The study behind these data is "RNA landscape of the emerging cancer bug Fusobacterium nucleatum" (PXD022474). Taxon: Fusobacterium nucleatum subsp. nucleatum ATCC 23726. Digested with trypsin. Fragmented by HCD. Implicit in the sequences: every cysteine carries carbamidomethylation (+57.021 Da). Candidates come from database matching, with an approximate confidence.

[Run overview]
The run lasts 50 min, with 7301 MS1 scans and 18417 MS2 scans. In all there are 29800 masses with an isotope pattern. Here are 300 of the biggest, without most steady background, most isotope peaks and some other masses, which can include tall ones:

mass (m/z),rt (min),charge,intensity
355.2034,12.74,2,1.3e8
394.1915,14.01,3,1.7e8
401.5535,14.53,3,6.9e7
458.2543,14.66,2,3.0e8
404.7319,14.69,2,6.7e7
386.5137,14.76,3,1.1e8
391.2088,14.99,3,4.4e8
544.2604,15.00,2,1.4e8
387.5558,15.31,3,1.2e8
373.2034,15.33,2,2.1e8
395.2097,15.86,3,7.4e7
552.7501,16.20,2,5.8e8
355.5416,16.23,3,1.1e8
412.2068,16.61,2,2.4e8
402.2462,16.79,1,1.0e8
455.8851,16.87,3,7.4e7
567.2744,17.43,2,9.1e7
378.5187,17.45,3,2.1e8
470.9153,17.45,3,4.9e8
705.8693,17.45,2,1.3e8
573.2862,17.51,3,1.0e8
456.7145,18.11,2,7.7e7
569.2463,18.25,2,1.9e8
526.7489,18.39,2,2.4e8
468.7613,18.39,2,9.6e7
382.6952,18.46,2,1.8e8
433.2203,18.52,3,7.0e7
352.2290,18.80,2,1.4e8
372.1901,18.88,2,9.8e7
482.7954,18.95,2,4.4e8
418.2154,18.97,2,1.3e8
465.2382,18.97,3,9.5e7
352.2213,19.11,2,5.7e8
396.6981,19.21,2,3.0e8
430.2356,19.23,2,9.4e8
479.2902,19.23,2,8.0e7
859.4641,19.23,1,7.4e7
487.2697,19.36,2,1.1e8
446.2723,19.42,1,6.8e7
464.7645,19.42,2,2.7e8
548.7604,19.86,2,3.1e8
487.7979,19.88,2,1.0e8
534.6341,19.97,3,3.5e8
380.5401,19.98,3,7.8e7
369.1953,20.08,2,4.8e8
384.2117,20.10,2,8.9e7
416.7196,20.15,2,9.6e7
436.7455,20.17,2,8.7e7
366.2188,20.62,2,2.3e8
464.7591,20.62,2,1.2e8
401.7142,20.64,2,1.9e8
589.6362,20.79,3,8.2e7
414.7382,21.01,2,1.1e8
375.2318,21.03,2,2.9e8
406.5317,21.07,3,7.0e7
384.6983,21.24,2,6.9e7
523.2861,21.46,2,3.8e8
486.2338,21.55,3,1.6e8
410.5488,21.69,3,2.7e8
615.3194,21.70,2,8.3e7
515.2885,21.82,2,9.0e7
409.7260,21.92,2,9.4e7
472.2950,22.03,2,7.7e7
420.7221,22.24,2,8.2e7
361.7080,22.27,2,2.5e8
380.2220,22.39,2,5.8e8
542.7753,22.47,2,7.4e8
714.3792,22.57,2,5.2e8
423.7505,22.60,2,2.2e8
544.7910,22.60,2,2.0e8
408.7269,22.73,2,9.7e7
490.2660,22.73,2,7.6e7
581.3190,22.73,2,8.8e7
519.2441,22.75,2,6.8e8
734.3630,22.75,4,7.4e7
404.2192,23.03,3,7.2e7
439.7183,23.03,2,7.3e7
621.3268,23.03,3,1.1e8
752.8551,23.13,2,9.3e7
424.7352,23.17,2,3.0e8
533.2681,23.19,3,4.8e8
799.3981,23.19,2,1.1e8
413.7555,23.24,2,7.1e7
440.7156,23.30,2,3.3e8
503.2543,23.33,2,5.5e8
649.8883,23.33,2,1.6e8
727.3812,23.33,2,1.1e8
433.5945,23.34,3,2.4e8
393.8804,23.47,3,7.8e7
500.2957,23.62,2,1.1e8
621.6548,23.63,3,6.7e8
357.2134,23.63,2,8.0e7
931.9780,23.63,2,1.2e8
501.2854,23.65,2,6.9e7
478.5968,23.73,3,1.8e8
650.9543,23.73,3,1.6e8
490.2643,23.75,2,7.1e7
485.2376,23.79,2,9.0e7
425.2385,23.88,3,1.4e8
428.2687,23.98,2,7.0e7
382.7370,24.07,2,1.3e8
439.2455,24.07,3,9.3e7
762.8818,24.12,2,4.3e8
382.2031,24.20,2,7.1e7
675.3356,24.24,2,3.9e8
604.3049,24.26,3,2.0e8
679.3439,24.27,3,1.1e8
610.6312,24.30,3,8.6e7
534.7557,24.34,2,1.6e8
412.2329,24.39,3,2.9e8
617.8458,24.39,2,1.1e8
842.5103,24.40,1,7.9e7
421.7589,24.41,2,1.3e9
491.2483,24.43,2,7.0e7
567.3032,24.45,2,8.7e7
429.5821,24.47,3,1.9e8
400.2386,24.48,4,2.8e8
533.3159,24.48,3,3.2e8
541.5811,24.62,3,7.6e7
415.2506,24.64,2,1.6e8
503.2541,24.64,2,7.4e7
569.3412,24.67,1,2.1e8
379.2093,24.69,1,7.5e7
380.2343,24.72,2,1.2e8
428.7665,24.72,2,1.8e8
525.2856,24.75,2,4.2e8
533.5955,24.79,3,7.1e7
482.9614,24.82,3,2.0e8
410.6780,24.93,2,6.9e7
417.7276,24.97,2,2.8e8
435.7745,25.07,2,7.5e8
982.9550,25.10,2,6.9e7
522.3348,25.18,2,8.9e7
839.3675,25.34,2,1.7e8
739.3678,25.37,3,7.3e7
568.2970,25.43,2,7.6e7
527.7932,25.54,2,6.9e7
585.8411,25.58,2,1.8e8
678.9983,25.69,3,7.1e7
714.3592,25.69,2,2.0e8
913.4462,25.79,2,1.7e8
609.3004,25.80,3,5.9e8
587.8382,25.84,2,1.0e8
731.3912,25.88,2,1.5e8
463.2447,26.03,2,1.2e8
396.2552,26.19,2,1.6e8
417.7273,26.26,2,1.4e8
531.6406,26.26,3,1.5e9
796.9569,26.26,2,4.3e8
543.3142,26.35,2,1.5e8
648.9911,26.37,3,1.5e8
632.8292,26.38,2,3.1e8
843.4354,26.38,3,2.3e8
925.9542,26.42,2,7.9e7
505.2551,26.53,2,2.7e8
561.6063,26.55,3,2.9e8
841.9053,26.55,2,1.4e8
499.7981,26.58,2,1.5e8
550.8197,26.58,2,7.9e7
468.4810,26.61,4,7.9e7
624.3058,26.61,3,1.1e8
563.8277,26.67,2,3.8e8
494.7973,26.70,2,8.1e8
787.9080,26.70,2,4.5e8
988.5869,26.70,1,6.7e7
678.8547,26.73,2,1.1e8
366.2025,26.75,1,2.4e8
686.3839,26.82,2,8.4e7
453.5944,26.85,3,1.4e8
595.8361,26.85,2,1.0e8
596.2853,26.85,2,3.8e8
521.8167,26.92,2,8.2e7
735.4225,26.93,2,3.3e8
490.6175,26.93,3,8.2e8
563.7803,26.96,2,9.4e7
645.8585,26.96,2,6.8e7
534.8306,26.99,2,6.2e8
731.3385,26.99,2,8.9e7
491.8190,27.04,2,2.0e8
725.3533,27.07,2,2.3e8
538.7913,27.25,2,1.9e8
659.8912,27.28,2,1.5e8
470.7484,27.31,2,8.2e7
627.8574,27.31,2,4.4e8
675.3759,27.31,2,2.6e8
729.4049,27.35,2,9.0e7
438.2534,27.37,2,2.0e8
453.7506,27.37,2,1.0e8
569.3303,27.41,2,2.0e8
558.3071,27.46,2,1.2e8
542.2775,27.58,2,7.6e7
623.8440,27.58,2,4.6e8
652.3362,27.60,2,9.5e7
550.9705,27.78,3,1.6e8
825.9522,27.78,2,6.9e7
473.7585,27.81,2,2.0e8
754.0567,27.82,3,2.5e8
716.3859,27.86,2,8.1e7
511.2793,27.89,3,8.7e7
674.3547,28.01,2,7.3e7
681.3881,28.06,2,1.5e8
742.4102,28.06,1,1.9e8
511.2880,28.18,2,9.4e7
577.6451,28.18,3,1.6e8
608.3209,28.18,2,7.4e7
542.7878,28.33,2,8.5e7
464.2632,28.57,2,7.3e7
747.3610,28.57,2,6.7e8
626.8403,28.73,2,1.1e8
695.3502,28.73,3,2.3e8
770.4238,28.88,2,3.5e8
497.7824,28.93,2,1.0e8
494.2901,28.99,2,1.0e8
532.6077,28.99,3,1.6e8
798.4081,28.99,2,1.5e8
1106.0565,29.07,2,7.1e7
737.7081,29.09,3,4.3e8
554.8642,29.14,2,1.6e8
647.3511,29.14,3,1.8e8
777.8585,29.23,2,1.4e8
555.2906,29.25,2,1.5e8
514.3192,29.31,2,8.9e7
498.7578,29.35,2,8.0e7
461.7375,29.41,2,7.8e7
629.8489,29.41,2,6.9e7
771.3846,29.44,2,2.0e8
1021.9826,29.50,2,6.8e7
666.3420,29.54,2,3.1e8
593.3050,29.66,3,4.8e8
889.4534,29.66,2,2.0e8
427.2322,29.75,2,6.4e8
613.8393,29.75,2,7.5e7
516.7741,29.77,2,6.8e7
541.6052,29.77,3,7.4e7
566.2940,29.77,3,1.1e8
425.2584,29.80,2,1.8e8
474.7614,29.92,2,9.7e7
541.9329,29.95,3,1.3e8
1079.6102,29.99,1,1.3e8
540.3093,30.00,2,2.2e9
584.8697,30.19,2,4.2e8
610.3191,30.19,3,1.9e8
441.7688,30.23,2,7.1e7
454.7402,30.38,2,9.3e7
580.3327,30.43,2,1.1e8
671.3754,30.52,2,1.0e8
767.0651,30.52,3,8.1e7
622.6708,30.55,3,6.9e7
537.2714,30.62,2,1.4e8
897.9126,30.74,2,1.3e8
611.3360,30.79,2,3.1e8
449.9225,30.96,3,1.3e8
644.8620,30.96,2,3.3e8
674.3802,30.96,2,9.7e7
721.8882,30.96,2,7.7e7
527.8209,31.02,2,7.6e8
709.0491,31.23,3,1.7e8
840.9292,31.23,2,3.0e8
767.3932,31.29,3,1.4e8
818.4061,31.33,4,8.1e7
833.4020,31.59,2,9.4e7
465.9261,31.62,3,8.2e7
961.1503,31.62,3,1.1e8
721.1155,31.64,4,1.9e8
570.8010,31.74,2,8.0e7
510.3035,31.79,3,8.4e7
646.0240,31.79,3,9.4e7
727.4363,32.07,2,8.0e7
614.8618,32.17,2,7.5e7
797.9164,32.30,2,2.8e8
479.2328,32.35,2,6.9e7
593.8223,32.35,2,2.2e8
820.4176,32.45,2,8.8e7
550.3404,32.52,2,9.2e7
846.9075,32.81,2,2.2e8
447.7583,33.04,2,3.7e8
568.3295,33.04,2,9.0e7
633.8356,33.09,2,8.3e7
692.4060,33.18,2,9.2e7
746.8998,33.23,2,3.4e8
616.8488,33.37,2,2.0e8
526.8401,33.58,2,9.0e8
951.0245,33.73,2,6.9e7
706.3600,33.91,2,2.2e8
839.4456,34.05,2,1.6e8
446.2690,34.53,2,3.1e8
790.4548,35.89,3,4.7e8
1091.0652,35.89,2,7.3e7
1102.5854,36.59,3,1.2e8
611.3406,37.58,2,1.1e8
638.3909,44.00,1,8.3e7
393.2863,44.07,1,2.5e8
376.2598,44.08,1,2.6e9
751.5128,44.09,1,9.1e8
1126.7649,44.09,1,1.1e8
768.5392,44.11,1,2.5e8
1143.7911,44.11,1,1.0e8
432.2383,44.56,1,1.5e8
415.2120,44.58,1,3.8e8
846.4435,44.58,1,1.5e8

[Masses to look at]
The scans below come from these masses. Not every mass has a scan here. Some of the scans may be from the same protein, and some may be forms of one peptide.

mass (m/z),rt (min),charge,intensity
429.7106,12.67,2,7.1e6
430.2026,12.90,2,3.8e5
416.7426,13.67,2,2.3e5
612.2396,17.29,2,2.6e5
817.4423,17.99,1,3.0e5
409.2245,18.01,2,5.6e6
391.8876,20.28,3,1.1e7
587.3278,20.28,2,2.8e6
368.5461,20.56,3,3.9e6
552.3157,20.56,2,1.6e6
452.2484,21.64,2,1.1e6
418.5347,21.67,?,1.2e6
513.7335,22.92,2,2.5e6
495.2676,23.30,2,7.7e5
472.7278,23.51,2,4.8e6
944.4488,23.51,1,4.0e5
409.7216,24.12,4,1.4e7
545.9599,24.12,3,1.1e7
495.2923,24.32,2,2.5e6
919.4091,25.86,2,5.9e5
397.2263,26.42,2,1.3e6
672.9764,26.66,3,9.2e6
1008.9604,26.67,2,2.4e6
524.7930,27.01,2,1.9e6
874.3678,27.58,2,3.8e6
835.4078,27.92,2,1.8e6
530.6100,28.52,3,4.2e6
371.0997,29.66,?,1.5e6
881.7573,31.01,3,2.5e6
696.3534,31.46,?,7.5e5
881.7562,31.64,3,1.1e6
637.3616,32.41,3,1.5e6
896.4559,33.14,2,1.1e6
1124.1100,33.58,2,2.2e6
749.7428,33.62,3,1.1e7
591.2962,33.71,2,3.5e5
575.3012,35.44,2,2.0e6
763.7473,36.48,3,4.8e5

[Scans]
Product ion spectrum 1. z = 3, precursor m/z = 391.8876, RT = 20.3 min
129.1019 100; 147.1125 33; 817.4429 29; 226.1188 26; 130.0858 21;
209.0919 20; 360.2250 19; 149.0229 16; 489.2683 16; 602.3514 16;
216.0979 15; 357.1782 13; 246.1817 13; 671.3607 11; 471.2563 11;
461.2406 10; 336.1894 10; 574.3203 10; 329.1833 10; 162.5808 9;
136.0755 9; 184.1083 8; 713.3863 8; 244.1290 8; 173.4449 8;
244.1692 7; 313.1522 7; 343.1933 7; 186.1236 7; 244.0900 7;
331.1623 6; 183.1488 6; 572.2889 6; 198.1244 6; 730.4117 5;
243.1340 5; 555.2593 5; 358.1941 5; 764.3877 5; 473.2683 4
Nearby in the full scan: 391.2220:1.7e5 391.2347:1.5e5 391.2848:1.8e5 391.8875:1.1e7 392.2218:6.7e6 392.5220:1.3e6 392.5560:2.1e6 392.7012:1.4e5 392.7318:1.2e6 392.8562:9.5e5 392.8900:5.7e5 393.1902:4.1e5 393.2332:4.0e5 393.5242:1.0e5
Potential peptides:
* LDKSQLENVK (confidence 99%)
What each peak is:
mz,ion
129.1019,y1-H2O
147.1125,y1
817.4429,y7
130.0858,y1-NH3
360.2250,y3
489.2683,y4
602.3514,y5
357.1782,LEN internal
246.1817,y2
471.2563,y4-H2O
329.1833,SQL internal
713.3863,y6-NH3
313.1522,DKS-H2O internal
331.1623,DKS internal
730.4117,y6
473.2683,y8 2+

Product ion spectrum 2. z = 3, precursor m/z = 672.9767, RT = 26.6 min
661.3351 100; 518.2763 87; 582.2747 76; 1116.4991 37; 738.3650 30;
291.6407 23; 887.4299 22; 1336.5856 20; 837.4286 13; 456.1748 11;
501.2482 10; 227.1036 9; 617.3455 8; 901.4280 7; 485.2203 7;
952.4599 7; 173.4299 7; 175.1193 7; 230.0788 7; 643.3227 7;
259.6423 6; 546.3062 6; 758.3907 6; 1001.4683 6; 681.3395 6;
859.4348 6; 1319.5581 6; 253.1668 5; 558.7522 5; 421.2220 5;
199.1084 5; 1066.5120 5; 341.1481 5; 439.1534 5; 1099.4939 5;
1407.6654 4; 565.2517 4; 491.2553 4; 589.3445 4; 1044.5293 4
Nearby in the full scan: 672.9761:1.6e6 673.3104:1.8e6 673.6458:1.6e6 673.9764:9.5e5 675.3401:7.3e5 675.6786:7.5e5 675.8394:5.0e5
Potential peptides:
* LREFDPENDYGVPYM[Oxidation]R (confidence 99%)
What each peak is:
mz,ion
661.3351,b5
518.2763,y4-CH4SO
582.2747,y4
1116.4991,b9
738.3650,y6
291.6407,y4 2+
887.4299,b7
1336.5856,b11
837.4286,y7-CH4SO
456.1748,DPEN internal
227.1036,PE internal
617.3455,y5-CH4SO
901.4280,y7
485.2203,y3
952.4599,y8-CH4SO
175.1193,y1
230.0788,ND internal
643.3227,b5-H2O
259.6423,y4-CH4SO 2+
546.3062,b4
758.3907,b6
1001.4683,b8
681.3395,y5
859.4348,a7
1319.5581,b11-NH3
253.1668,b2-NH3
558.7522,b9 2+
421.2220,y3-CH4SO
199.1084,PE-CO internal
341.1481,PEN internal
565.2517,y4-NH3

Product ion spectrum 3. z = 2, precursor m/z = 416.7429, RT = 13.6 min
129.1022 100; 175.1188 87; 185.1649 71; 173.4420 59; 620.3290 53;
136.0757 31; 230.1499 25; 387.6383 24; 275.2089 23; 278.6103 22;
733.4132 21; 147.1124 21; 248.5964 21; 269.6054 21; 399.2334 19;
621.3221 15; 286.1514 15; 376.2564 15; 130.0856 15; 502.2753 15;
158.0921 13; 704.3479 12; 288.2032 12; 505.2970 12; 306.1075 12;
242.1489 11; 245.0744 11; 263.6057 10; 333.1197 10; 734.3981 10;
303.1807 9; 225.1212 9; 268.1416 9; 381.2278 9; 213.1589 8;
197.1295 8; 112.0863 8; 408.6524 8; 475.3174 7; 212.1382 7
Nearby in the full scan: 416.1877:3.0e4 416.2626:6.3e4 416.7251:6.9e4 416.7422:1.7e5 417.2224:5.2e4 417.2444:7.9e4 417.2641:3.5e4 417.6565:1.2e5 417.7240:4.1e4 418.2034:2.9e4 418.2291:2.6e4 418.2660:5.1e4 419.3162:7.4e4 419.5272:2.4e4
Potential peptides:
* VIDETKK (confidence 98%)
What each peak is:
mz,ion
129.1022,y1-H2O
185.1649,a2
620.3290,y5
275.2089,y2
733.4132,y6
147.1124,y1
376.2564,y3
130.0856,y1-NH3
505.2970,y4
213.1589,b2

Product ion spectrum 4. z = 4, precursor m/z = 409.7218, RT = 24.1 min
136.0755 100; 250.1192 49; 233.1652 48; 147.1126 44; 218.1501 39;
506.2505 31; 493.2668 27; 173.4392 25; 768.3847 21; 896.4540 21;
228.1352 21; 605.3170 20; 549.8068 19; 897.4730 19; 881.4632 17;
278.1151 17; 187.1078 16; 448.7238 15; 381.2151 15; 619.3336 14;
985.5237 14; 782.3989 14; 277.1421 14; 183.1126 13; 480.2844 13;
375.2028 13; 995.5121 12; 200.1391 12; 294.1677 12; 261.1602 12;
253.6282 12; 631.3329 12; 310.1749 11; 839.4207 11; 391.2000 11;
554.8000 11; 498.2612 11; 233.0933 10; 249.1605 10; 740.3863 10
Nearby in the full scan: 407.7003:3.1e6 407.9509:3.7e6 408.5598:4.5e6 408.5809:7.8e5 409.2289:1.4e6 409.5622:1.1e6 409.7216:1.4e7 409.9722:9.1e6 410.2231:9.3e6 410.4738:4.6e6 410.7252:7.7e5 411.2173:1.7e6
Potential peptides:
* FINYIHRPDVYAK (confidence 99%)
What each peak is:
mz,ion
136.0755,immonium Y
250.1192,NY-CO internal
233.1652,a2
147.1126,y1
218.1501,y2
506.2505,HRPD internal
493.2668,y8 2+
228.1352,IN internal
549.8068,y9 2+
278.1151,NY internal
381.2151,y3
619.3336,b10-H2O 2+
985.5237,y8
480.2844,y4
375.2028,b3
200.1391,y2-H2O
294.1677,HR internal
261.1602,b2
631.3329,y10 2+
391.2000,INY internal

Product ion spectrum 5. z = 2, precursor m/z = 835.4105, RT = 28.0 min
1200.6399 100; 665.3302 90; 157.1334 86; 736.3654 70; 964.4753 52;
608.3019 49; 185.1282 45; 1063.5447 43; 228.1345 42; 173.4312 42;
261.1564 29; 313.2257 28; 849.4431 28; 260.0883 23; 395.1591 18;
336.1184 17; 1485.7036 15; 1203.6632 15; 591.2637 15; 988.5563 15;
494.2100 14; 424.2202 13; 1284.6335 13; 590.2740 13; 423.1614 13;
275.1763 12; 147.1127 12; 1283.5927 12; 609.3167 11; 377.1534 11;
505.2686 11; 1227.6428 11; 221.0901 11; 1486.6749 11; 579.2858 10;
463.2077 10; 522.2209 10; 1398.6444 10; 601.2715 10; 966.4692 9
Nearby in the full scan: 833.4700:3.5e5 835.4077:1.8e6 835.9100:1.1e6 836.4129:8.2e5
Potential peptides:
* ALSDGYVDIAGPSYNK (confidence 99%)
What each peak is:
mz,ion
665.3302,y6
157.1334,a2
736.3654,y7
964.4753,y9
608.3019,y5
185.1282,b2
1063.5447,y10
261.1564,y2
849.4431,y8
260.0883,SDG internal
336.1184,DGY internal
1485.7036,y14
424.2202,y3
147.1127,y1
1398.6444,y13

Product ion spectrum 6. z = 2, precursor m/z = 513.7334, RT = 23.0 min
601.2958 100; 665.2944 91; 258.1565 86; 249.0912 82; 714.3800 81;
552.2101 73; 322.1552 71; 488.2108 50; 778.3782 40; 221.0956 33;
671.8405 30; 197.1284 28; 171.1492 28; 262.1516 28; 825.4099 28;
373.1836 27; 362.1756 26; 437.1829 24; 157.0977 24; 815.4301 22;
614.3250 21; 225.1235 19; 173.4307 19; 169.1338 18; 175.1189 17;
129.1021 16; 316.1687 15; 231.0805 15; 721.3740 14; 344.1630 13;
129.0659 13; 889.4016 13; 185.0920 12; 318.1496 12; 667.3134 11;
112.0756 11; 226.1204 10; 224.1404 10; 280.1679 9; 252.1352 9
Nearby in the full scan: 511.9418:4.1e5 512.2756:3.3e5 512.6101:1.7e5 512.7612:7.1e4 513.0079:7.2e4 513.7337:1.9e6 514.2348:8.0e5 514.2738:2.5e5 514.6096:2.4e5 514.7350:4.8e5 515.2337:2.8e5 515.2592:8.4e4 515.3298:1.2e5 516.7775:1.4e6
Potential peptides:
* M[Oxidation]TLLDDM[Oxidation]R (confidence 99%)
What each peak is:
mz,ion
601.2958,y5-CH4SO
665.2944,y5
258.1565,y2-CH4SO
249.0912,b2
714.3800,y6-CH4SO
552.2101,y4
322.1552,y2
488.2108,y4-CH4SO
778.3782,y6
221.0956,a2
373.1836,y3-CH4SO
362.1756,b3
437.1829,y3
815.4301,y7-CH4SO
175.1189,y1
231.0805,b2-H2O
344.1630,b3-H2O
185.0920,b2-CH4SO

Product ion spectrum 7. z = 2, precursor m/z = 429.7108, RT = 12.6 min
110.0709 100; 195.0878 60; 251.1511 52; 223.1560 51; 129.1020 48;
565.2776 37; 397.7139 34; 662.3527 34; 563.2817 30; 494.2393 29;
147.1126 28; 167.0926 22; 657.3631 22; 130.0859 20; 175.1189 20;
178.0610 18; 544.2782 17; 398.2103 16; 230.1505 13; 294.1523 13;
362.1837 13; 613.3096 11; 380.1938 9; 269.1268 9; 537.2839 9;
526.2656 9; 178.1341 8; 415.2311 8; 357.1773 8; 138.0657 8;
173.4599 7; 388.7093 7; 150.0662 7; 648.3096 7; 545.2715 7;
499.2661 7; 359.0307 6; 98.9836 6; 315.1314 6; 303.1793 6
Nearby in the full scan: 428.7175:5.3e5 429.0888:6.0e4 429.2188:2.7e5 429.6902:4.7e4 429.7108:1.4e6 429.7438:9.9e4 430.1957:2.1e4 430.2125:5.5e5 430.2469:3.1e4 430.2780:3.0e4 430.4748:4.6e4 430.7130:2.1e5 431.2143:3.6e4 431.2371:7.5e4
Potential peptides:
* HLENAM[Oxidation]K (confidence 99%)
What each peak is:
mz,ion
110.0709,immonium H
251.1511,b2
223.1560,a2
129.1020,y1-H2O
565.2776,b5
397.7139,parent-CH4SO 2+
494.2393,b4
147.1126,y1
657.3631,y6-CH4SO
130.0859,y1-NH3
544.2782,y5-CH4SO
230.1505,y2-CH4SO
294.1523,y2
362.1837,b3-H2O
380.1938,b3
537.2839,a5
415.2311,y4-CH4SO
357.1773,LEN internal
648.3096,b6-CH4SO
315.1314,ENA internal

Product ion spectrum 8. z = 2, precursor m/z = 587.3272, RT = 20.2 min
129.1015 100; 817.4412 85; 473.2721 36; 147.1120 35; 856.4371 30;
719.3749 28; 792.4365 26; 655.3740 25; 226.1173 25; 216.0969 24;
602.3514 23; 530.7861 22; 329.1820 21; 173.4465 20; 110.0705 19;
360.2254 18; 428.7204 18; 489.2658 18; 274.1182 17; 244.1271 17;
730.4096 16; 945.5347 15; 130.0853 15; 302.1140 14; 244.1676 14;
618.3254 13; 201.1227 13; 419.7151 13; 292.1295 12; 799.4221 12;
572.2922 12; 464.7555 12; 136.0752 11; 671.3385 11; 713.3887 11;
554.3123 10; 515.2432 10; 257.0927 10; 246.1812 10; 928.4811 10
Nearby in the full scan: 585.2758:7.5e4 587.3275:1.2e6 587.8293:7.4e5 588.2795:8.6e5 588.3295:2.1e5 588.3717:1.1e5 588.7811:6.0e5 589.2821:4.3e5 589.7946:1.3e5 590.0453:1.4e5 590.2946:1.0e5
The same neutral mass as scan 1, in a different charge state and at about the same time. The peaks in common include scan 1's y1, y2, y3, y4, y5, y6, y7 and y8 2+.
Potential peptides:
* LDKSQLENVK (confidence 99%)
What each peak is:
mz,ion
129.1015,y1-H2O
817.4412,y7
473.2721,y8 2+
147.1120,y1
216.0969,SQ internal
602.3514,y5
530.7861,y9 2+
329.1820,SQL internal
360.2254,y3
489.2658,y4
244.1271,DK internal
730.4096,y6
945.5347,y8
130.0853,y1-NH3
201.1227,a2
464.7555,y8-NH3 2+
713.3887,y6-NH3
246.1812,y2
928.4811,b8

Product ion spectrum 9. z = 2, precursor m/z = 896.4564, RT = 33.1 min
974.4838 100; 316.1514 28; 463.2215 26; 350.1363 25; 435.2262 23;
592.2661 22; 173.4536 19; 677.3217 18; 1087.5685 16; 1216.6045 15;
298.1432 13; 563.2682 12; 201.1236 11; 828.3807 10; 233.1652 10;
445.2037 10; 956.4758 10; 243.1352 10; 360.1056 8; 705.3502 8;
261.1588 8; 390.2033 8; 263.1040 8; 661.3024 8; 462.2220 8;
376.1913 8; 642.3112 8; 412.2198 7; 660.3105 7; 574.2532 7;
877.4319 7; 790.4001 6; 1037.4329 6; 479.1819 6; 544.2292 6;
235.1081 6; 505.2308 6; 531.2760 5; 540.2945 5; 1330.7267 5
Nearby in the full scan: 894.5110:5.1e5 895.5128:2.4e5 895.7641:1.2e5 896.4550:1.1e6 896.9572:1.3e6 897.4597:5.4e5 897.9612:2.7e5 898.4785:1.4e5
Potential peptides:
* ISDFIEIPSINTEADK (confidence 99%)
What each peak is:
mz,ion
974.4838,y9
316.1514,b3
463.2215,b4
350.1363,SDF internal
435.2262,a4
1087.5685,y10
1216.6045,y11
298.1432,b3-H2O
563.2682,y5
201.1236,b2
233.1652,FI-CO internal
956.4758,y9-H2O
243.1352,IE internal
705.3502,b6
261.1588,FI internal
390.2033,FIE internal
263.1040,DF internal
462.2220,y4
376.1913,DFI internal
642.3112,PSINTE internal
412.2198,PSIN internal
877.4319,y8
790.4001,y7
235.1081,DF-CO internal
505.2308,DFIE internal

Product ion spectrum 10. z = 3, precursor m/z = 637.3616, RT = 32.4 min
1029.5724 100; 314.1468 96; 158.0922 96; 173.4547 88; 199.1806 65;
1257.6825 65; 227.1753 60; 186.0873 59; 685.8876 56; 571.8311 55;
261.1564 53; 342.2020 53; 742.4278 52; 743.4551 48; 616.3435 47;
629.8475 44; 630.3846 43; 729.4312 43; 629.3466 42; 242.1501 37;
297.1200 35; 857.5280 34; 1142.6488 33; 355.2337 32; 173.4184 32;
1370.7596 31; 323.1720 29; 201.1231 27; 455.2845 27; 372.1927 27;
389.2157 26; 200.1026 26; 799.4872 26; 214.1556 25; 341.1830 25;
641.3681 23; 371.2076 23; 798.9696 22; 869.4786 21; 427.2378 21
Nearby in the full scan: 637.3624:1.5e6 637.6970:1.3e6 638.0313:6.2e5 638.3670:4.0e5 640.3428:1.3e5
Potential peptides:
* NAQLLIDIGDKLNIQNK (confidence 99%)
What each peak is:
mz,ion
1029.5724,y9
314.1468,b3
158.0922,a2
199.1806,LL-CO internal
1257.6825,y11
227.1753,LL internal
186.0873,b2
685.8876,y12 2+
571.8311,y10 2+
261.1564,y2
342.2020,LID internal
742.4278,y13 2+
616.3435,y5
629.8475,y11 2+ iso1
729.4312,y6
629.3466,y11 2+
242.1501,QL internal
297.1200,b3-NH3
857.5280,y7
1142.6488,y10
355.2337,QLL internal
1370.7596,y12
455.2845,LLID internal
372.1927,y3-NH3
389.2157,y3
200.1026,AQ internal
214.1556,QL-CO internal
371.2076,y3-H2O
798.9696,y14 2+
427.2378,b4

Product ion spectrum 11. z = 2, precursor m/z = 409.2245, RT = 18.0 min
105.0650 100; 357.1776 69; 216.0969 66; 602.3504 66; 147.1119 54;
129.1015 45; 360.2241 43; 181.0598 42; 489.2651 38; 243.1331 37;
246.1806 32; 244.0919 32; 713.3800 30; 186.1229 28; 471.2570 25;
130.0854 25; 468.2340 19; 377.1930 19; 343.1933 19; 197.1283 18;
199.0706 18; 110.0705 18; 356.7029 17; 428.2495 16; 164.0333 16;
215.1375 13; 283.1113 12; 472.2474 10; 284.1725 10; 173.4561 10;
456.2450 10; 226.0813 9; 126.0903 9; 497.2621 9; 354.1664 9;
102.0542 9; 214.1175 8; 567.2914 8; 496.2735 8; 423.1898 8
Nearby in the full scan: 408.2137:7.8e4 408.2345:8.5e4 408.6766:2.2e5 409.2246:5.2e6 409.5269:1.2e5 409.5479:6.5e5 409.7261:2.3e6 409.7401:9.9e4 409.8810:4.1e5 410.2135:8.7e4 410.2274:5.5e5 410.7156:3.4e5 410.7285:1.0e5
Against scan 8, the neutral mass is about 356.21 Da lighter. Recurring here: that scan's y1, y2, y3, y4 and y5.
Potential peptides:
* SQLENVK (confidence 90%)
What each peak is:
mz,ion
357.1776,LEN internal
216.0969,b2
602.3504,y5
147.1119,y1
129.1015,y1-H2O
360.2241,y3
489.2651,y4
243.1331,LE internal
246.1806,y2
244.0919,EN internal
713.3800,y6-NH3
186.1229,NV-CO internal
471.2570,y4-H2O
130.0854,y1-NH3
343.1933,y3-NH3
199.0706,b2-NH3
356.7029,y6-H2O 2+
215.1375,LE-CO internal
456.2450,LENV internal
226.0813,EN-H2O internal
102.0542,immonium E
214.1175,NV internal

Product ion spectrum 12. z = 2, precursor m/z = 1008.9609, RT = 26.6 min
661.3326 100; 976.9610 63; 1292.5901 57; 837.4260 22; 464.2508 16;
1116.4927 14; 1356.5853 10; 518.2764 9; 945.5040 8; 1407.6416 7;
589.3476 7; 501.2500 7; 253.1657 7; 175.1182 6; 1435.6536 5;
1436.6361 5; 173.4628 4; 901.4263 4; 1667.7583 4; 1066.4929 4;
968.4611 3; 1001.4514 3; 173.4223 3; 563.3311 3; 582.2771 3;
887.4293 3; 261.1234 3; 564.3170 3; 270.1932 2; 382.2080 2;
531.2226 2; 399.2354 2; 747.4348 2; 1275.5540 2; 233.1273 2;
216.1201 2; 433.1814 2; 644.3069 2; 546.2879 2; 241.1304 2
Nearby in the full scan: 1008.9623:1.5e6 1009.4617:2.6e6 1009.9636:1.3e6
The same neutral mass as scan 2, in a different charge state and at about the same time. Shared peaks include scan 2's b5, b7, b9, y1, y4 and y7.
Potential peptides:
* LREFDPENDYGVPYM[Oxidation]R (confidence 99%)
What each peak is:
mz,ion
661.3326,b5
976.9610,parent-CH4SO 2+
1292.5901,y11-CH4SO
837.4260,y7-CH4SO
1116.4927,b9
1356.5853,y11
518.2764,y4-CH4SO
253.1657,b2-NH3
175.1182,y1
1435.6536,b12
901.4263,y7
1066.4929,y9-CH4SO
582.2771,y4
887.4293,b7
261.1234,PY internal
270.1932,b2
382.2080,b3-NH3
399.2354,b3
233.1273,PY-CO internal
644.3069,b5-NH3

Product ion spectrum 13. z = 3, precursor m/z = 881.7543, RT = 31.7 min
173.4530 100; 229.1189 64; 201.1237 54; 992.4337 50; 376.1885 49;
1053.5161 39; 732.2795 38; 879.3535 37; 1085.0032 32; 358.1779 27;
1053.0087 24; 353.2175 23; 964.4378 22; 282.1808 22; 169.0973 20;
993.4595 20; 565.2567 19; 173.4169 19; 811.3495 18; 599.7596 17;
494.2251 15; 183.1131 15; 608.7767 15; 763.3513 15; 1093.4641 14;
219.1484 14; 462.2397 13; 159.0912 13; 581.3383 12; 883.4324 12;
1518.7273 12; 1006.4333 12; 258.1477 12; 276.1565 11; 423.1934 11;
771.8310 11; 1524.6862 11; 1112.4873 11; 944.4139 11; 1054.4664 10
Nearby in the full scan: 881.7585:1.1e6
Potential peptides:
* EVFVPALALN[Deamidated]GYKQDADSTEAM[Oxidation]EK (confidence 80%)
* EVFVPALALNGYKQ[Deamidated]DADSTEAM[Oxidation]EK (confidence 5%)
What each peak is (first sequence):
mz,ion
229.1189,b2
201.1237,a2
992.4337,y18-NH3 2+
376.1885,b3
1053.5161,y20-CH4SO 2+ iso1
1085.0032,y20 2+
358.1779,b3-H2O
1053.0087,y20-CH4SO 2+
353.2175,PALA internal
282.1808,PAL internal
811.3495,y7
494.2251,y4
258.1477,y2-H2O
276.1565,y2
423.1934,y3
1524.6862,y14-CH4SO
944.4139,y17 2+

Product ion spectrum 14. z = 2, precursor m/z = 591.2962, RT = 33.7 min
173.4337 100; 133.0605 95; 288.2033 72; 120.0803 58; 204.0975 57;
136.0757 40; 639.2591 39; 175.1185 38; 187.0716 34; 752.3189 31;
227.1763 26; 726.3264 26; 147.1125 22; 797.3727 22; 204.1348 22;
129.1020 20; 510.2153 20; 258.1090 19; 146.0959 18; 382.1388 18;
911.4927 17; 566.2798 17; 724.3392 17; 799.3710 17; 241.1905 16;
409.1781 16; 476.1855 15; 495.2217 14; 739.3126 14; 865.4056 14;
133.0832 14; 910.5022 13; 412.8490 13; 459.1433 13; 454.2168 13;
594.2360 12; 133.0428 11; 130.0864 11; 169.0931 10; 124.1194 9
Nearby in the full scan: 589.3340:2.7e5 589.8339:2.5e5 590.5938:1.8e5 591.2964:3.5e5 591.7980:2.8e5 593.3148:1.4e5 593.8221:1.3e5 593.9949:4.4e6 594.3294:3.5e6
Potential peptides:
* YW[Dioxidation]QEILIAN (confidence 90%)
What each peak is:
mz,ion
133.0605,y1
204.0975,y2
136.0757,immonium Y
187.0716,y2-NH3
752.3189,b5
382.1388,b2
865.4056,b6

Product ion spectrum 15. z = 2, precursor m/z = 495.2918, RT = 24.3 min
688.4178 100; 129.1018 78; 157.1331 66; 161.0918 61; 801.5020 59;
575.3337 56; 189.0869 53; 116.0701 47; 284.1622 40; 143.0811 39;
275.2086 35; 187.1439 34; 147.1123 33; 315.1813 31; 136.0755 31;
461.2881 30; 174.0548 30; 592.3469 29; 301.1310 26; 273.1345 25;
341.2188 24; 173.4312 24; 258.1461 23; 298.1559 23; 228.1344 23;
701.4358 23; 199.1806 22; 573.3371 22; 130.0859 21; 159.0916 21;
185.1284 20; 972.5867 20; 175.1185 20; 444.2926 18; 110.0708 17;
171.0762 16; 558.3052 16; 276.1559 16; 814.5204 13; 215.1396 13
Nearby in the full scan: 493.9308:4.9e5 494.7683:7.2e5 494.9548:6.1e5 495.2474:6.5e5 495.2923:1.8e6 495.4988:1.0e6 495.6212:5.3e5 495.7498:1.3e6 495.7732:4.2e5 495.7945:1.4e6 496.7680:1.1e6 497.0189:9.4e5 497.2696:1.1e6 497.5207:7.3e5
Potential peptides:
* STILNWKK (confidence 98%)
What each peak is:
mz,ion
688.4178,y5
129.1018,y1-H2O
161.0918,a2
801.5020,y6
575.3337,y4
189.0869,b2
284.1622,b3-H2O
275.2086,y2
187.1439,TI-CO internal
147.1123,y1
315.1813,WK internal
461.2881,y3
301.1310,NW internal
273.1345,NW-CO internal
341.2188,ILN internal
228.1344,LN internal
130.0859,y1-NH3
159.0916,immonium W
171.0762,b2-H2O
558.3052,y4-NH3
215.1396,TI internal

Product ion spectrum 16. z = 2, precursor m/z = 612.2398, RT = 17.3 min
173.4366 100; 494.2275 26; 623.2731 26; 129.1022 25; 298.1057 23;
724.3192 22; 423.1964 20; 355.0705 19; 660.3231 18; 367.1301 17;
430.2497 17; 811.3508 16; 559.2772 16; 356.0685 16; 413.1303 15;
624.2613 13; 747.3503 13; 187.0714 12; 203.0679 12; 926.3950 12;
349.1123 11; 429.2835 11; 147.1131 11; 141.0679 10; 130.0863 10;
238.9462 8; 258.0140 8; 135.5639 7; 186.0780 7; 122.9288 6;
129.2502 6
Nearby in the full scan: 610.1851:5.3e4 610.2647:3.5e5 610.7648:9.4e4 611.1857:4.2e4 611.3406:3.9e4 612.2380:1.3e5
Potential peptides:
* [Gln->pyro-Glu]-QDADSTEAM[Oxidation]EK (confidence 99%)
What each peak is:
mz,ion
494.2275,y4
623.2731,y5
129.1022,y1-H2O
298.1057,b3
724.3192,y6
423.1964,y3
660.3231,y6-CH4SO
811.3508,y7
559.2772,y5-CH4SO
413.1303,b4
747.3503,y7-CH4SO
147.1131,y1
130.0863,y1-NH3

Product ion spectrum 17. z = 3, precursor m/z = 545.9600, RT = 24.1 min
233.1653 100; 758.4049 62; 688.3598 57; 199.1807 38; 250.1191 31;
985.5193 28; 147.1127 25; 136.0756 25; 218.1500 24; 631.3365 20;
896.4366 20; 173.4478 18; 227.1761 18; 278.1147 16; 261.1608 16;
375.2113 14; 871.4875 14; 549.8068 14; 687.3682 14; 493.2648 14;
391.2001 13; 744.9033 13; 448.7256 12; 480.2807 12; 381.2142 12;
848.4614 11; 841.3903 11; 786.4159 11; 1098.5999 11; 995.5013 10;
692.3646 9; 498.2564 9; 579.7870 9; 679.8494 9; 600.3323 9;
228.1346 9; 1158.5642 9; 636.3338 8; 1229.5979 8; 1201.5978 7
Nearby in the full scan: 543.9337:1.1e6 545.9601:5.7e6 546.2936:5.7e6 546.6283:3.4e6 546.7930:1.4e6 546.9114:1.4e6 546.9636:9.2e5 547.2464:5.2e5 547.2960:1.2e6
The same neutral mass as scan 4, in a different charge state and at about the same time. Shared peaks include scan 4's y1, y2, y3, y4, y8, y8 2+, y9 2+ and y10 2+.
Potential peptides:
* FINYIHRPDVYAK (confidence 99%)
What each peak is:
mz,ion
233.1653,a2
688.3598,y11 2+
250.1191,NY-CO internal
985.5193,y8
147.1127,y1
136.0756,immonium Y
218.1500,y2
631.3365,y10 2+
278.1147,NY internal
261.1608,b2
549.8068,y9 2+
493.2648,y8 2+
391.2001,INY internal
744.9033,y12 2+
480.2807,y4
381.2142,y3
848.4614,y7
1098.5999,y9
692.3646,y6
679.8494,y11-NH3 2+
228.1346,IN internal

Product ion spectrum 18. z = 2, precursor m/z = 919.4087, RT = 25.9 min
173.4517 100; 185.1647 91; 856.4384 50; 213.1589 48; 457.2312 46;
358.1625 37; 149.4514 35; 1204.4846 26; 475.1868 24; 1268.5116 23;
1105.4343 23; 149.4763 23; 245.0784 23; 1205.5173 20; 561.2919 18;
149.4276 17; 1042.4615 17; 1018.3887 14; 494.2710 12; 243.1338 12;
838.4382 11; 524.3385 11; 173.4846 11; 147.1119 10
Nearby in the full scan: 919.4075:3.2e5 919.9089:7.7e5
Potential peptides:
* VIEDIYSSN[Deamidated]EEM[Oxidation]YTK (confidence 80%)
What each peak is:
mz,ion
185.1647,a2
213.1589,b2
457.2312,b4
358.1625,IED internal
1268.5116,y10
1105.4343,y9
1018.3887,y8
147.1119,y1

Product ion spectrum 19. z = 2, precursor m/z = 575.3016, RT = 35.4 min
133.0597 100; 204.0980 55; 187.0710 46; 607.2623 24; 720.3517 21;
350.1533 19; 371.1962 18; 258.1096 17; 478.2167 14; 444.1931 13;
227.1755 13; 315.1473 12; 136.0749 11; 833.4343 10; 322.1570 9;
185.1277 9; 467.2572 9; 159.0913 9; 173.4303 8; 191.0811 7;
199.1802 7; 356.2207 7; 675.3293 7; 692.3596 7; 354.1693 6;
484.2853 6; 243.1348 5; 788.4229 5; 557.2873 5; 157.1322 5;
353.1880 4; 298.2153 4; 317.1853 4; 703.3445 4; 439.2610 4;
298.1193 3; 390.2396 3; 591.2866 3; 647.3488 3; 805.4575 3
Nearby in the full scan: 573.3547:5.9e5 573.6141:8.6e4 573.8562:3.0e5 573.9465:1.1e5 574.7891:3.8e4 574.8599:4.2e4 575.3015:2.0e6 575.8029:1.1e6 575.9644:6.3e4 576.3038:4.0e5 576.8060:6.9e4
Compared with scan 14, this peptide measures about 31.99 Da lighter. The peaks in common include that scan's y1 and y2. Moved by the same mass: scan 14's b2 to 350.1533, b6 to 833.4343.
Potential peptides:
* YWQEILIAN (confidence 99%)
What each peak is:
mz,ion
133.0597,y1
204.0980,y2
187.0710,y2-NH3
607.2623,b4
720.3517,b5
350.1533,b2
371.1962,QEI internal
258.1096,QE internal
478.2167,b3
444.1931,WQE internal
315.1473,WQ internal
136.0749,immonium Y
833.4343,b6
322.1570,a2
159.0913,immonium W
356.2207,EIL internal
484.2853,QEIL internal
243.1348,EI internal
353.1880,QEI-H2O internal
298.2153,LIA internal
317.1853,y3

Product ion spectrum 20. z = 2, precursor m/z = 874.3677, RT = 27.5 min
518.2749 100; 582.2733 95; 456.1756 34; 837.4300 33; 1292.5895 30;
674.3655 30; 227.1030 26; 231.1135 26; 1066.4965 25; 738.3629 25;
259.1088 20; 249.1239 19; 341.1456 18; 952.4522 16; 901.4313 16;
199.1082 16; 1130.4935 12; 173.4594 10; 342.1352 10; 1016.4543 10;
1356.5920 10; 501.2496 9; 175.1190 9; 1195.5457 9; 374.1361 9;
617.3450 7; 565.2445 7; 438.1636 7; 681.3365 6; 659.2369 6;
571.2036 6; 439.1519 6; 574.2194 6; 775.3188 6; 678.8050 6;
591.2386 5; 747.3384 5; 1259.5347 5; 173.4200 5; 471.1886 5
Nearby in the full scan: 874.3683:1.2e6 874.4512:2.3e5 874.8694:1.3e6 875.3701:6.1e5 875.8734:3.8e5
Relative to scan 12, the neutral mass is about 269.19 Da lighter. The peaks in common include that scan's y1, y4, y7 and y11.
Potential peptides:
* EFDPENDYGVPYM[Oxidation]R (confidence 99%)
What each peak is:
mz,ion
518.2749,y4-CH4SO
582.2733,y4
456.1756,DPEN internal
837.4300,y7-CH4SO
1292.5895,y11-CH4SO
674.3655,y6-CH4SO
1066.4965,y9-CH4SO
738.3629,y6
259.1088,b2-H2O
249.1239,a2
341.1456,PEN internal
952.4522,y8-CH4SO
901.4313,y7
1130.4935,y9
1016.4543,y8
1356.5920,y11
175.1190,y1
1195.5457,y10-CH4SO
374.1361,b3-H2O
617.3450,y5-CH4SO
565.2445,y4-NH3
681.3365,y5
678.8050,y11 2+
1259.5347,y10
471.1886,b4-H2O

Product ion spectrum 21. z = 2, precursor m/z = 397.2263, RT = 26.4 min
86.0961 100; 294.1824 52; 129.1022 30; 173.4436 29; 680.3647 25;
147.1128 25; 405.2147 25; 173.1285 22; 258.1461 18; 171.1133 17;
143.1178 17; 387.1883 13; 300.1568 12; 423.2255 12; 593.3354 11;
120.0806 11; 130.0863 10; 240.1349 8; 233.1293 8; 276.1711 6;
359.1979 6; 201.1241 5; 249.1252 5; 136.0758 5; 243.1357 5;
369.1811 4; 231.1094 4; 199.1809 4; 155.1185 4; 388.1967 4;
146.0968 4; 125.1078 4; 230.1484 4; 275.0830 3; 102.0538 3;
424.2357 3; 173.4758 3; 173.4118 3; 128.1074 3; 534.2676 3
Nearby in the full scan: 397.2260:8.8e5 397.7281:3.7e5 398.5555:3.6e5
Potential peptides:
* LSGIEFK (confidence 99%)
What each peak is:
mz,ion
86.0961,immonium L/I
294.1824,y2
129.1022,y1-H2O
680.3647,y6
147.1128,y1
405.2147,y3-H2O
173.1285,a2
258.1461,b3
171.1133,GI internal
143.1178,GI-CO internal
387.1883,SGIE internal
300.1568,GIE internal
423.2255,y3
593.3354,y5
120.0806,immonium F
130.0863,y1-NH3
240.1349,b3-H2O
276.1711,y2-H2O
201.1241,b2
243.1357,IE internal
230.1484,a3
102.0538,immonium E

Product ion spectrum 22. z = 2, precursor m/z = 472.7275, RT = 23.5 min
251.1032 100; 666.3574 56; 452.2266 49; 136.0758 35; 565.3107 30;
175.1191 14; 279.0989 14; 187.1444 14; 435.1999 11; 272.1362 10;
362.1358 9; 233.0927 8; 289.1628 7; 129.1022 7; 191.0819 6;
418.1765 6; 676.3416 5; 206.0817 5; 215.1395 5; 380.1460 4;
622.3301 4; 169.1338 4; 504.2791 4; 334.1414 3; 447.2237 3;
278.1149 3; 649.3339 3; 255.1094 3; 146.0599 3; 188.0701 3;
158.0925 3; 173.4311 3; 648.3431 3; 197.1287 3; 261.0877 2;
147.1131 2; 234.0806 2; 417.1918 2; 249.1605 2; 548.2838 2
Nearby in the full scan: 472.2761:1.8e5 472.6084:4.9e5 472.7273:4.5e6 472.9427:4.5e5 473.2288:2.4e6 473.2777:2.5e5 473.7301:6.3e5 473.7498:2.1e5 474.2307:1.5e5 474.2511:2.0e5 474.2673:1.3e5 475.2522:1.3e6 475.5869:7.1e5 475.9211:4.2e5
Potential peptides:
* DYTIYNR (confidence 99%)
What each peak is:
mz,ion
251.1032,a2
666.3574,y5
452.2266,y3
136.0758,immonium Y
565.3107,y4
175.1191,y1
279.0989,b2
187.1444,TI-CO internal
435.1999,y3-NH3
272.1362,y2-NH3
362.1358,b3-H2O
289.1628,y2
215.1395,TI internal
380.1460,b3
278.1149,YN internal
649.3339,y5-NH3
158.0925,y1-NH3
648.3431,y5-H2O
197.1287,TI-H2O internal
261.0877,b2-H2O
548.2838,y4-NH3

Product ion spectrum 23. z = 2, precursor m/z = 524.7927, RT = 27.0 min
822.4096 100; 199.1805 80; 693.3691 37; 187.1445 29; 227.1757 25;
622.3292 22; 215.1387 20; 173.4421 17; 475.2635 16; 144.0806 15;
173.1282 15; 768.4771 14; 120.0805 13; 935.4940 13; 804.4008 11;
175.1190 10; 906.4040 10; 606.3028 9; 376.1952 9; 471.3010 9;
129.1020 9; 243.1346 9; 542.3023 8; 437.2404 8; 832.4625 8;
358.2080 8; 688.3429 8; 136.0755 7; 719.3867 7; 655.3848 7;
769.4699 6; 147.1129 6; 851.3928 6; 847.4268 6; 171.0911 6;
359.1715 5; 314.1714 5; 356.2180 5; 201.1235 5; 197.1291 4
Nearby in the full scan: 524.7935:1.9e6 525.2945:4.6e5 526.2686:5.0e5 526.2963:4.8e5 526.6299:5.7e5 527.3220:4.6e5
Potential peptides:
* IIEAFVNSR (confidence 99%)
What each peak is:
mz,ion
822.4096,y7
199.1805,a2
693.3691,y6
227.1757,b2
622.3292,y5
215.1387,IE-CO internal
475.2635,y4
120.0805,immonium F
935.4940,y8
804.4008,y7-H2O
175.1190,y1
376.1952,y3
243.1346,IE internal
655.3848,b6-H2O
359.1715,y3-NH3
314.1714,IEA internal
356.2180,b3

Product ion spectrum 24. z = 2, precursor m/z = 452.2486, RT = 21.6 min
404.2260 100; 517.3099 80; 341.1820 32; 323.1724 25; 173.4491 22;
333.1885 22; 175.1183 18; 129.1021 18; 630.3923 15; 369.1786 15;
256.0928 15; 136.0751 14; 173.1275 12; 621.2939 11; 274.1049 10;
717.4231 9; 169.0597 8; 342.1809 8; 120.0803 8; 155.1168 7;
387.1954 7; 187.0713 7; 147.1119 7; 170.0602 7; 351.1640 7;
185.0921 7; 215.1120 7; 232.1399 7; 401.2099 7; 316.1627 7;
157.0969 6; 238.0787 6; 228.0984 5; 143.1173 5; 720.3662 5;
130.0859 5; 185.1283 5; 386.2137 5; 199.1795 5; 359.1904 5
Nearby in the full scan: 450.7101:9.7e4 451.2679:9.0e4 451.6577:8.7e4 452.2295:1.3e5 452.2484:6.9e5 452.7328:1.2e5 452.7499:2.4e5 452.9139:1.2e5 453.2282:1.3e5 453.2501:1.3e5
Potential peptides:
* EGSIIATGR (confidence 99%)
What each peak is:
mz,ion
404.2260,y4
517.3099,y5
333.1885,y3
175.1183,y1
630.3923,y6
369.1786,b4-H2O
256.0928,b3-H2O
274.1049,b3
717.4231,y7
169.0597,b2-H2O
387.1954,y4-NH3
187.0713,b2
215.1120,y2-NH3
232.1399,y2
316.1627,y3-NH3
185.1283,IA internal
386.2137,y4-H2O

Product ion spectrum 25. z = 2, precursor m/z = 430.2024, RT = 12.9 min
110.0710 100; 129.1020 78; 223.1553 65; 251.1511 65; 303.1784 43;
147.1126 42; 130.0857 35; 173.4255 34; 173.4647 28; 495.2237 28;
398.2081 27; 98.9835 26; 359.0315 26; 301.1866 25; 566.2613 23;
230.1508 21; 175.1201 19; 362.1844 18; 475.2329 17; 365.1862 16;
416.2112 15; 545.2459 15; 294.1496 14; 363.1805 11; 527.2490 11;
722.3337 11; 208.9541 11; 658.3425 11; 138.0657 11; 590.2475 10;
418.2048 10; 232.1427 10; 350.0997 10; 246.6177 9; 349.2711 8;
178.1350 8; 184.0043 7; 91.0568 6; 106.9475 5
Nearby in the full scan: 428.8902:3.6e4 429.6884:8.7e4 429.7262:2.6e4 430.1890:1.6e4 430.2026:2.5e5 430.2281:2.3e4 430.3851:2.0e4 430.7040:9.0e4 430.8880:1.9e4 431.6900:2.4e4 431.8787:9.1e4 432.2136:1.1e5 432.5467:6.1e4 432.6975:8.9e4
Compared with scan 7, this peptide measures about 0.98 Da heavier. Shared peaks include that scan's b2, y1 and y2. Moved by the same mass: that scan's b4 to 495.2237, b5 to 566.2613.
Potential peptides:
* HLEN[Deamidated]AM[Oxidation]K (confidence 99%)
What each peak is:
mz,ion
110.0710,immonium H
129.1020,y1-H2O
223.1553,a2
251.1511,b2
147.1126,y1
130.0857,y1-NH3
495.2237,b4
398.2081,parent-CH4SO 2+
301.1866,y3-CH4SO
566.2613,b5
230.1508,y2-CH4SO
362.1844,b3-H2O
365.1862,y3
294.1496,y2
722.3337,y6
658.3425,y6-CH4SO

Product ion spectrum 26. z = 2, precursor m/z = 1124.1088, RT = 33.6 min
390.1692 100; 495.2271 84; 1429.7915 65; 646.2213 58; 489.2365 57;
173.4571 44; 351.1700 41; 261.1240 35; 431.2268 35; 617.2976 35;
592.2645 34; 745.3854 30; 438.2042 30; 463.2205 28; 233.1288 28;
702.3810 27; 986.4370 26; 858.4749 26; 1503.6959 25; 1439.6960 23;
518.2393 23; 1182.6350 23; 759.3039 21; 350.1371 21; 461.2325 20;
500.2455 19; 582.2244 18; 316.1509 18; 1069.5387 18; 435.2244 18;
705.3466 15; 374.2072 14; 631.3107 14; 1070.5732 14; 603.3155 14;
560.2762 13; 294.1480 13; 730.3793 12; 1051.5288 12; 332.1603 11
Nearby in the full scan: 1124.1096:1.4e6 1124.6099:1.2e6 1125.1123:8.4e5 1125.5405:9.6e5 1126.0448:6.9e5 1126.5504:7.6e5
Relative to scan 9, this peptide measures about 455.30 Da heavier. Recurring here: that scan's b3, b4 and b6. Moved by the same mass: that scan's y9 to 1429.7915 (y13 here).
Potential peptides:
* ISDFIEIPSINTEADKLITK (confidence 60%)
What each peak is:
mz,ion
1429.7915,y13
463.2205,b4
316.1509,b3
435.2244,a4
705.3466,b6

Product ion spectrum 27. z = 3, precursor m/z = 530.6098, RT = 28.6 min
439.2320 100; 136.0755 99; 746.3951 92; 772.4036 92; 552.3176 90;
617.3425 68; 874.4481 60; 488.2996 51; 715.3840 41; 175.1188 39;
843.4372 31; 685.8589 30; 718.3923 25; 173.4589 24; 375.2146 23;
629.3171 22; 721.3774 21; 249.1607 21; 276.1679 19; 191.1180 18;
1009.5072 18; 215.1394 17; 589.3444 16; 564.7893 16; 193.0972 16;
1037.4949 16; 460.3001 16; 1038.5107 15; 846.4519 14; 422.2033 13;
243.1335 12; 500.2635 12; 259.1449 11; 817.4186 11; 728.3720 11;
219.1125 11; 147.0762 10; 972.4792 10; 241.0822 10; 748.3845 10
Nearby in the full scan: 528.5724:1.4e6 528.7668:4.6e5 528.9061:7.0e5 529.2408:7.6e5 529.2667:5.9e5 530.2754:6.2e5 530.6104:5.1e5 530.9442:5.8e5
Potential peptides: none found
Seems to contain ions of: RFALEEAGYIYTR (3+), giving y1 175.1188, y2 276.1679, b3 375.2146, y3 439.2320, b4 488.2996, y4 552.3176, b5 617.3425, y6 772.4036, b7 817.4186, y7 843.4372, y8 972.4792

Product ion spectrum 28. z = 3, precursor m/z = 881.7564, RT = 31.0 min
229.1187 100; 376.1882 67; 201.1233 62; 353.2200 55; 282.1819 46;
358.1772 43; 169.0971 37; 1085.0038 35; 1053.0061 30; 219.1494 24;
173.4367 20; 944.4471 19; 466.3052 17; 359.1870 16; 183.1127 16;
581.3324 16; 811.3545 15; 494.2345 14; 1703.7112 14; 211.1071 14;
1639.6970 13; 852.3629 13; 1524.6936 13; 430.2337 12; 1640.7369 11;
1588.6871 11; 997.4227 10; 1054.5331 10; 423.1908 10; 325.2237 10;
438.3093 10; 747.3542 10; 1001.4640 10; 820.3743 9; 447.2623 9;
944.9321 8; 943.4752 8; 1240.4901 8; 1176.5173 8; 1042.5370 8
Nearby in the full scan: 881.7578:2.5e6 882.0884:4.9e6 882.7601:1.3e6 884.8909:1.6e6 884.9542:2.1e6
Against scan 16, the neutral mass is about 1419.78 Da heavier. Recurring here: scan 16's y3, y4 and y7.
Potential peptides:
* EVFVPALALN[Deamidated]GYKQDADSTEAM[Oxidation]EK (confidence 90%)
What each peak is:
mz,ion
229.1187,b2
376.1882,b3
201.1233,a2
353.2200,PALA internal
282.1819,PAL internal
358.1772,b3-H2O
169.0971,PA internal
1085.0038,y20 2+
1053.0061,y20-CH4SO 2+
466.3052,PALAL internal
581.3324,PALALN[Deamidated] internal
811.3545,y7
494.2345,y4
1703.7112,y15
211.1071,b2-H2O
852.3629,y15 2+
1524.6936,y14-CH4SO
430.2337,y4-CH4SO
1588.6871,y14
997.4227,y9
423.1908,y3
747.3542,y7-CH4SO
1240.4901,y11

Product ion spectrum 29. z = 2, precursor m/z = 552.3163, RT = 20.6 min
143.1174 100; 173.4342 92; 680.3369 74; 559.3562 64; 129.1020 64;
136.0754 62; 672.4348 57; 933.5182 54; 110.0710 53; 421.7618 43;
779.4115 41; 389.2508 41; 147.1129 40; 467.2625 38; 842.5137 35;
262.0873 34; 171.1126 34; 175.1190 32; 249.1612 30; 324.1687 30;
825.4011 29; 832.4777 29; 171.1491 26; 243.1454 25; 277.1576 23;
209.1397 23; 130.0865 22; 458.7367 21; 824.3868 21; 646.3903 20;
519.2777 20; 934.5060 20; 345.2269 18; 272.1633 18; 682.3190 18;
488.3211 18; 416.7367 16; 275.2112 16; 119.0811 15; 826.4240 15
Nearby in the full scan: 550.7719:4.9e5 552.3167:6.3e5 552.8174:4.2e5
Potential peptides:
* GITCIAVNKK (confidence 99%)
What each peak is:
mz,ion
143.1174,a2
559.3562,y5
129.1020,y1-H2O
672.4348,y6
933.5182,y8
389.2508,y3
147.1129,y1
467.2625,y8 2+
171.1126,b2
832.4777,y7
130.0865,y1-NH3
272.1633,b3
488.3211,y4
416.7367,y7 2+
275.2112,y2

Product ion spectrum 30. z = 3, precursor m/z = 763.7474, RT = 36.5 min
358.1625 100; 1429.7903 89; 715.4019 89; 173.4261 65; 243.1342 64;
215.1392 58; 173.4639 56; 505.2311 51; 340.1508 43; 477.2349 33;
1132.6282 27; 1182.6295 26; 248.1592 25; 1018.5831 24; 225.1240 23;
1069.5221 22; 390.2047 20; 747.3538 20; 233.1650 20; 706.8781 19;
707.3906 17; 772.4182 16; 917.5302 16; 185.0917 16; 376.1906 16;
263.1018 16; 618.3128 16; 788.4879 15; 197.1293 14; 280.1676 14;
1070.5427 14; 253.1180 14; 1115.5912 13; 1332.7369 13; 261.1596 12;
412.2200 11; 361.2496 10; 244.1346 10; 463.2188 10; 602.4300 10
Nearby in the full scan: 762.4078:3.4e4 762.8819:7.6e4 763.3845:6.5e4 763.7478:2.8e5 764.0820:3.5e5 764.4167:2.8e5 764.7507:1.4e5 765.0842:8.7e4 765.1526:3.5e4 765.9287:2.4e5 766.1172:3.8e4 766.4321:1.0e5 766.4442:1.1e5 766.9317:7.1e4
Potential peptides:
* [Acetyl]-ISDFIEIPSINTEADKLITK (confidence 90%)
What each peak is:
mz,ion
358.1625,b3
1429.7903,y13
715.4019,y13 2+
243.1342,b2
215.1392,a2
505.2311,b4
340.1508,b3-H2O
477.2349,a4
1132.6282,y10
248.1592,y2
1018.5831,y9
225.1240,b2-H2O
390.2047,FIE internal
747.3538,b6
233.1650,FI-CO internal
706.8781,y13-NH3 2+
917.5302,y8
185.0917,PS internal
263.1018,DF internal
618.3128,b5
788.4879,y7
1115.5912,y10-NH3
1332.7369,y12
261.1596,FI internal
412.2200,PSIN internal
361.2496,y3
463.2188,SDFI internal
602.4300,y5

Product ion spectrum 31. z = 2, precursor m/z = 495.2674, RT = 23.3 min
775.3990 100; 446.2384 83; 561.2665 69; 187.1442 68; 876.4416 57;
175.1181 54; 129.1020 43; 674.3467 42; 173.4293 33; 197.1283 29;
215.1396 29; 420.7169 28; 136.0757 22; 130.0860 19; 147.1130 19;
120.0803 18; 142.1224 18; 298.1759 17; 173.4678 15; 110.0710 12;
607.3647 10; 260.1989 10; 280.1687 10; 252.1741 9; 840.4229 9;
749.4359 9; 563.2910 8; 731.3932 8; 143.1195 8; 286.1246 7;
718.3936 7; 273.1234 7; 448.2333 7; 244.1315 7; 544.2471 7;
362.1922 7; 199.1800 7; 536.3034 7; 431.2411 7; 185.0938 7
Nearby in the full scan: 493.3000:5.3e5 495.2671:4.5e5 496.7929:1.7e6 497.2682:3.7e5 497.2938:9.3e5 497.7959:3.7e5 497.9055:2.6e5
Potential peptides:
* ITTLDGVDR (confidence 99%)
What each peak is:
mz,ion
775.3990,y7
446.2384,y4
561.2665,y5
187.1442,a2
876.4416,y8
175.1181,y1
674.3467,y6
197.1283,b2-H2O
215.1396,b2
298.1759,b3-H2O
273.1234,y2-NH3

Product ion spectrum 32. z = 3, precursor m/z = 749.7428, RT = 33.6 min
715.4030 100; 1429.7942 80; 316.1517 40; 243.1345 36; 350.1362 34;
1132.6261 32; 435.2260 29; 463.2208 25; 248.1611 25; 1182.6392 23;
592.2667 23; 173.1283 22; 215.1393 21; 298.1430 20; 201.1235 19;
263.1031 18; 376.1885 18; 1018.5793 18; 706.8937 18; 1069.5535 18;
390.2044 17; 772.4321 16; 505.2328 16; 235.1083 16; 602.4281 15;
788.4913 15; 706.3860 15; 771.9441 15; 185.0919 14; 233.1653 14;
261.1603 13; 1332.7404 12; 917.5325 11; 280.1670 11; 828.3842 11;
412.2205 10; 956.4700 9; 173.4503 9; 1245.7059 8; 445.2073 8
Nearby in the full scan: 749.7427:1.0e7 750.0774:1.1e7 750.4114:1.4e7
Compared with scan 30, the neutral mass is about 42.01 Da lighter. Recurring here: that scan's y5, y7, y8, y9, y10, y12, y13 and y13 2+. Shifted by that mass: that scan's b2 to 201.1235, b3 to 316.1517, b4 to 463.2208.
Potential peptides:
* ISDFIEIPSINTEADKLITK (confidence 99%)
What each peak is:
mz,ion
715.4030,y13 2+
1429.7942,y13
316.1517,b3
243.1345,IE internal
350.1362,SDF internal
1132.6261,y10
435.2260,a4
463.2208,b4
248.1611,y2
173.1283,a2
215.1393,IT internal
298.1430,b3-H2O
201.1235,b2
263.1031,DF internal
376.1885,DFI internal
1018.5793,y9
706.8937,y13-NH3 2+
390.2044,FIE internal
505.2328,DFIE internal
235.1083,DF-CO internal
602.4281,y5
788.4913,y7
771.9441,y14 2+
185.0919,PS internal
233.1653,FI-CO internal
261.1603,FI internal
1332.7404,y12
917.5325,y8
412.2205,PSIN internal
1245.7059,y11
445.2073,b4-H2O

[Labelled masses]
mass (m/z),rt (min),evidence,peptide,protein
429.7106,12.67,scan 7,HLENAM[Oxidation]K,potD
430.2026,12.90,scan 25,HLEN[Deamidated]AM[Oxidation]K,potD
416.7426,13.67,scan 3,VIDETKK,Uncharacterized protein (D5RCR2)
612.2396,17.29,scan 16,[Gln->pyro-Glu]-QDADSTEAM[Oxidation]EK,potD
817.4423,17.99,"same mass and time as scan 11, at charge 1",SQLENVK,potD
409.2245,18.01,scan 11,SQLENVK,potD
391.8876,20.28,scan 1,LDKSQLENVK,potD
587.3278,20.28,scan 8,LDKSQLENVK,potD
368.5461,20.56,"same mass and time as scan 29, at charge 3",GITCIAVNKK,potD
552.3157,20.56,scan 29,GITCIAVNKK,potD
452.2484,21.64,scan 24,EGSIIATGR,Uncharacterized protein (D5RCR2)
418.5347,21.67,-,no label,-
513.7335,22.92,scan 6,M[Oxidation]TLLDDM[Oxidation]R,potD
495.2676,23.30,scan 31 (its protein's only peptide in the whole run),ITTLDGVDR,pheT (rests on one peptide)
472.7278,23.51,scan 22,DYTIYNR,potD
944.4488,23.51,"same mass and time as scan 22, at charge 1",DYTIYNR,potD
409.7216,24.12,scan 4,FINYIHRPDVYAK,potD
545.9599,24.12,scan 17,FINYIHRPDVYAK,potD
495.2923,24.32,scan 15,STILNWKK,potD
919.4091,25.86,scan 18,VIEDIYSSN[Deamidated]EEM[Oxidation]YTK (uncertain),"potD, if the peptide is right"
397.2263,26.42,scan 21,LSGIEFK,Uncharacterized protein (D5RCR2)
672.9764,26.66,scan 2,LREFDPENDYGVPYM[Oxidation]R,potD
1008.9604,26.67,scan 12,LREFDPENDYGVPYM[Oxidation]R,potD
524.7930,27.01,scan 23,IIEAFVNSR,Uncharacterized protein (D5RCR2)
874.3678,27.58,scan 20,EFDPENDYGVPYM[Oxidation]R,potD
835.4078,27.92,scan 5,ALSDGYVDIAGPSYNK,Uncharacterized protein (D5RCR2)
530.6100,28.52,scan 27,no label,-
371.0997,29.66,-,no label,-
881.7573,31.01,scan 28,EVFVPALALN[Deamidated]GYKQDADSTEAM[Oxidation]EK,potD
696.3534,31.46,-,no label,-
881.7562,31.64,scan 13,EVFVPALALN[Deamidated]GYKQDADSTEAM[Oxidation]EK (uncertain),potD
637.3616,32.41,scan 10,NAQLLIDIGDKLNIQNK,potD
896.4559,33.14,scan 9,ISDFIEIPSINTEADK,potD
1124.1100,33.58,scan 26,ISDFIEIPSINTEADKLITK (uncertain),"potD, if the peptide is right"
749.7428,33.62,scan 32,ISDFIEIPSINTEADKLITK,potD
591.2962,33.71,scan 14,YW[Dioxidation]QEILIAN,potD
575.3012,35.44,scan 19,YWQEILIAN,potD
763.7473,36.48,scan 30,[Acetyl]-ISDFIEIPSINTEADKLITK,potD

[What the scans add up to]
- Scans 1, 2, 4, 6, 7, 8, 9, 10, 11, 12, 13, 14, 15, 16, 17, 19, 20, 22, 25, 28, 29, 30 and 32: 16 peptides of ABC transporter, solute-binding protein (potD, D5RAM6). These scans cover residues 95-104, 114-139, 147-153, 160-191, 194-201, 267-306 and 317-342 of its 342 residues. Scans 18 and 26 may belong here too.
- Scans 3, 5, 21, 23 and 24: 5 peptides of Uncharacterized protein (HMPREF0397_0997, D5RCR2). These scans cover residues 69-77, 107-122, 174-180, 251-259 and 287-293 of its 338 residues.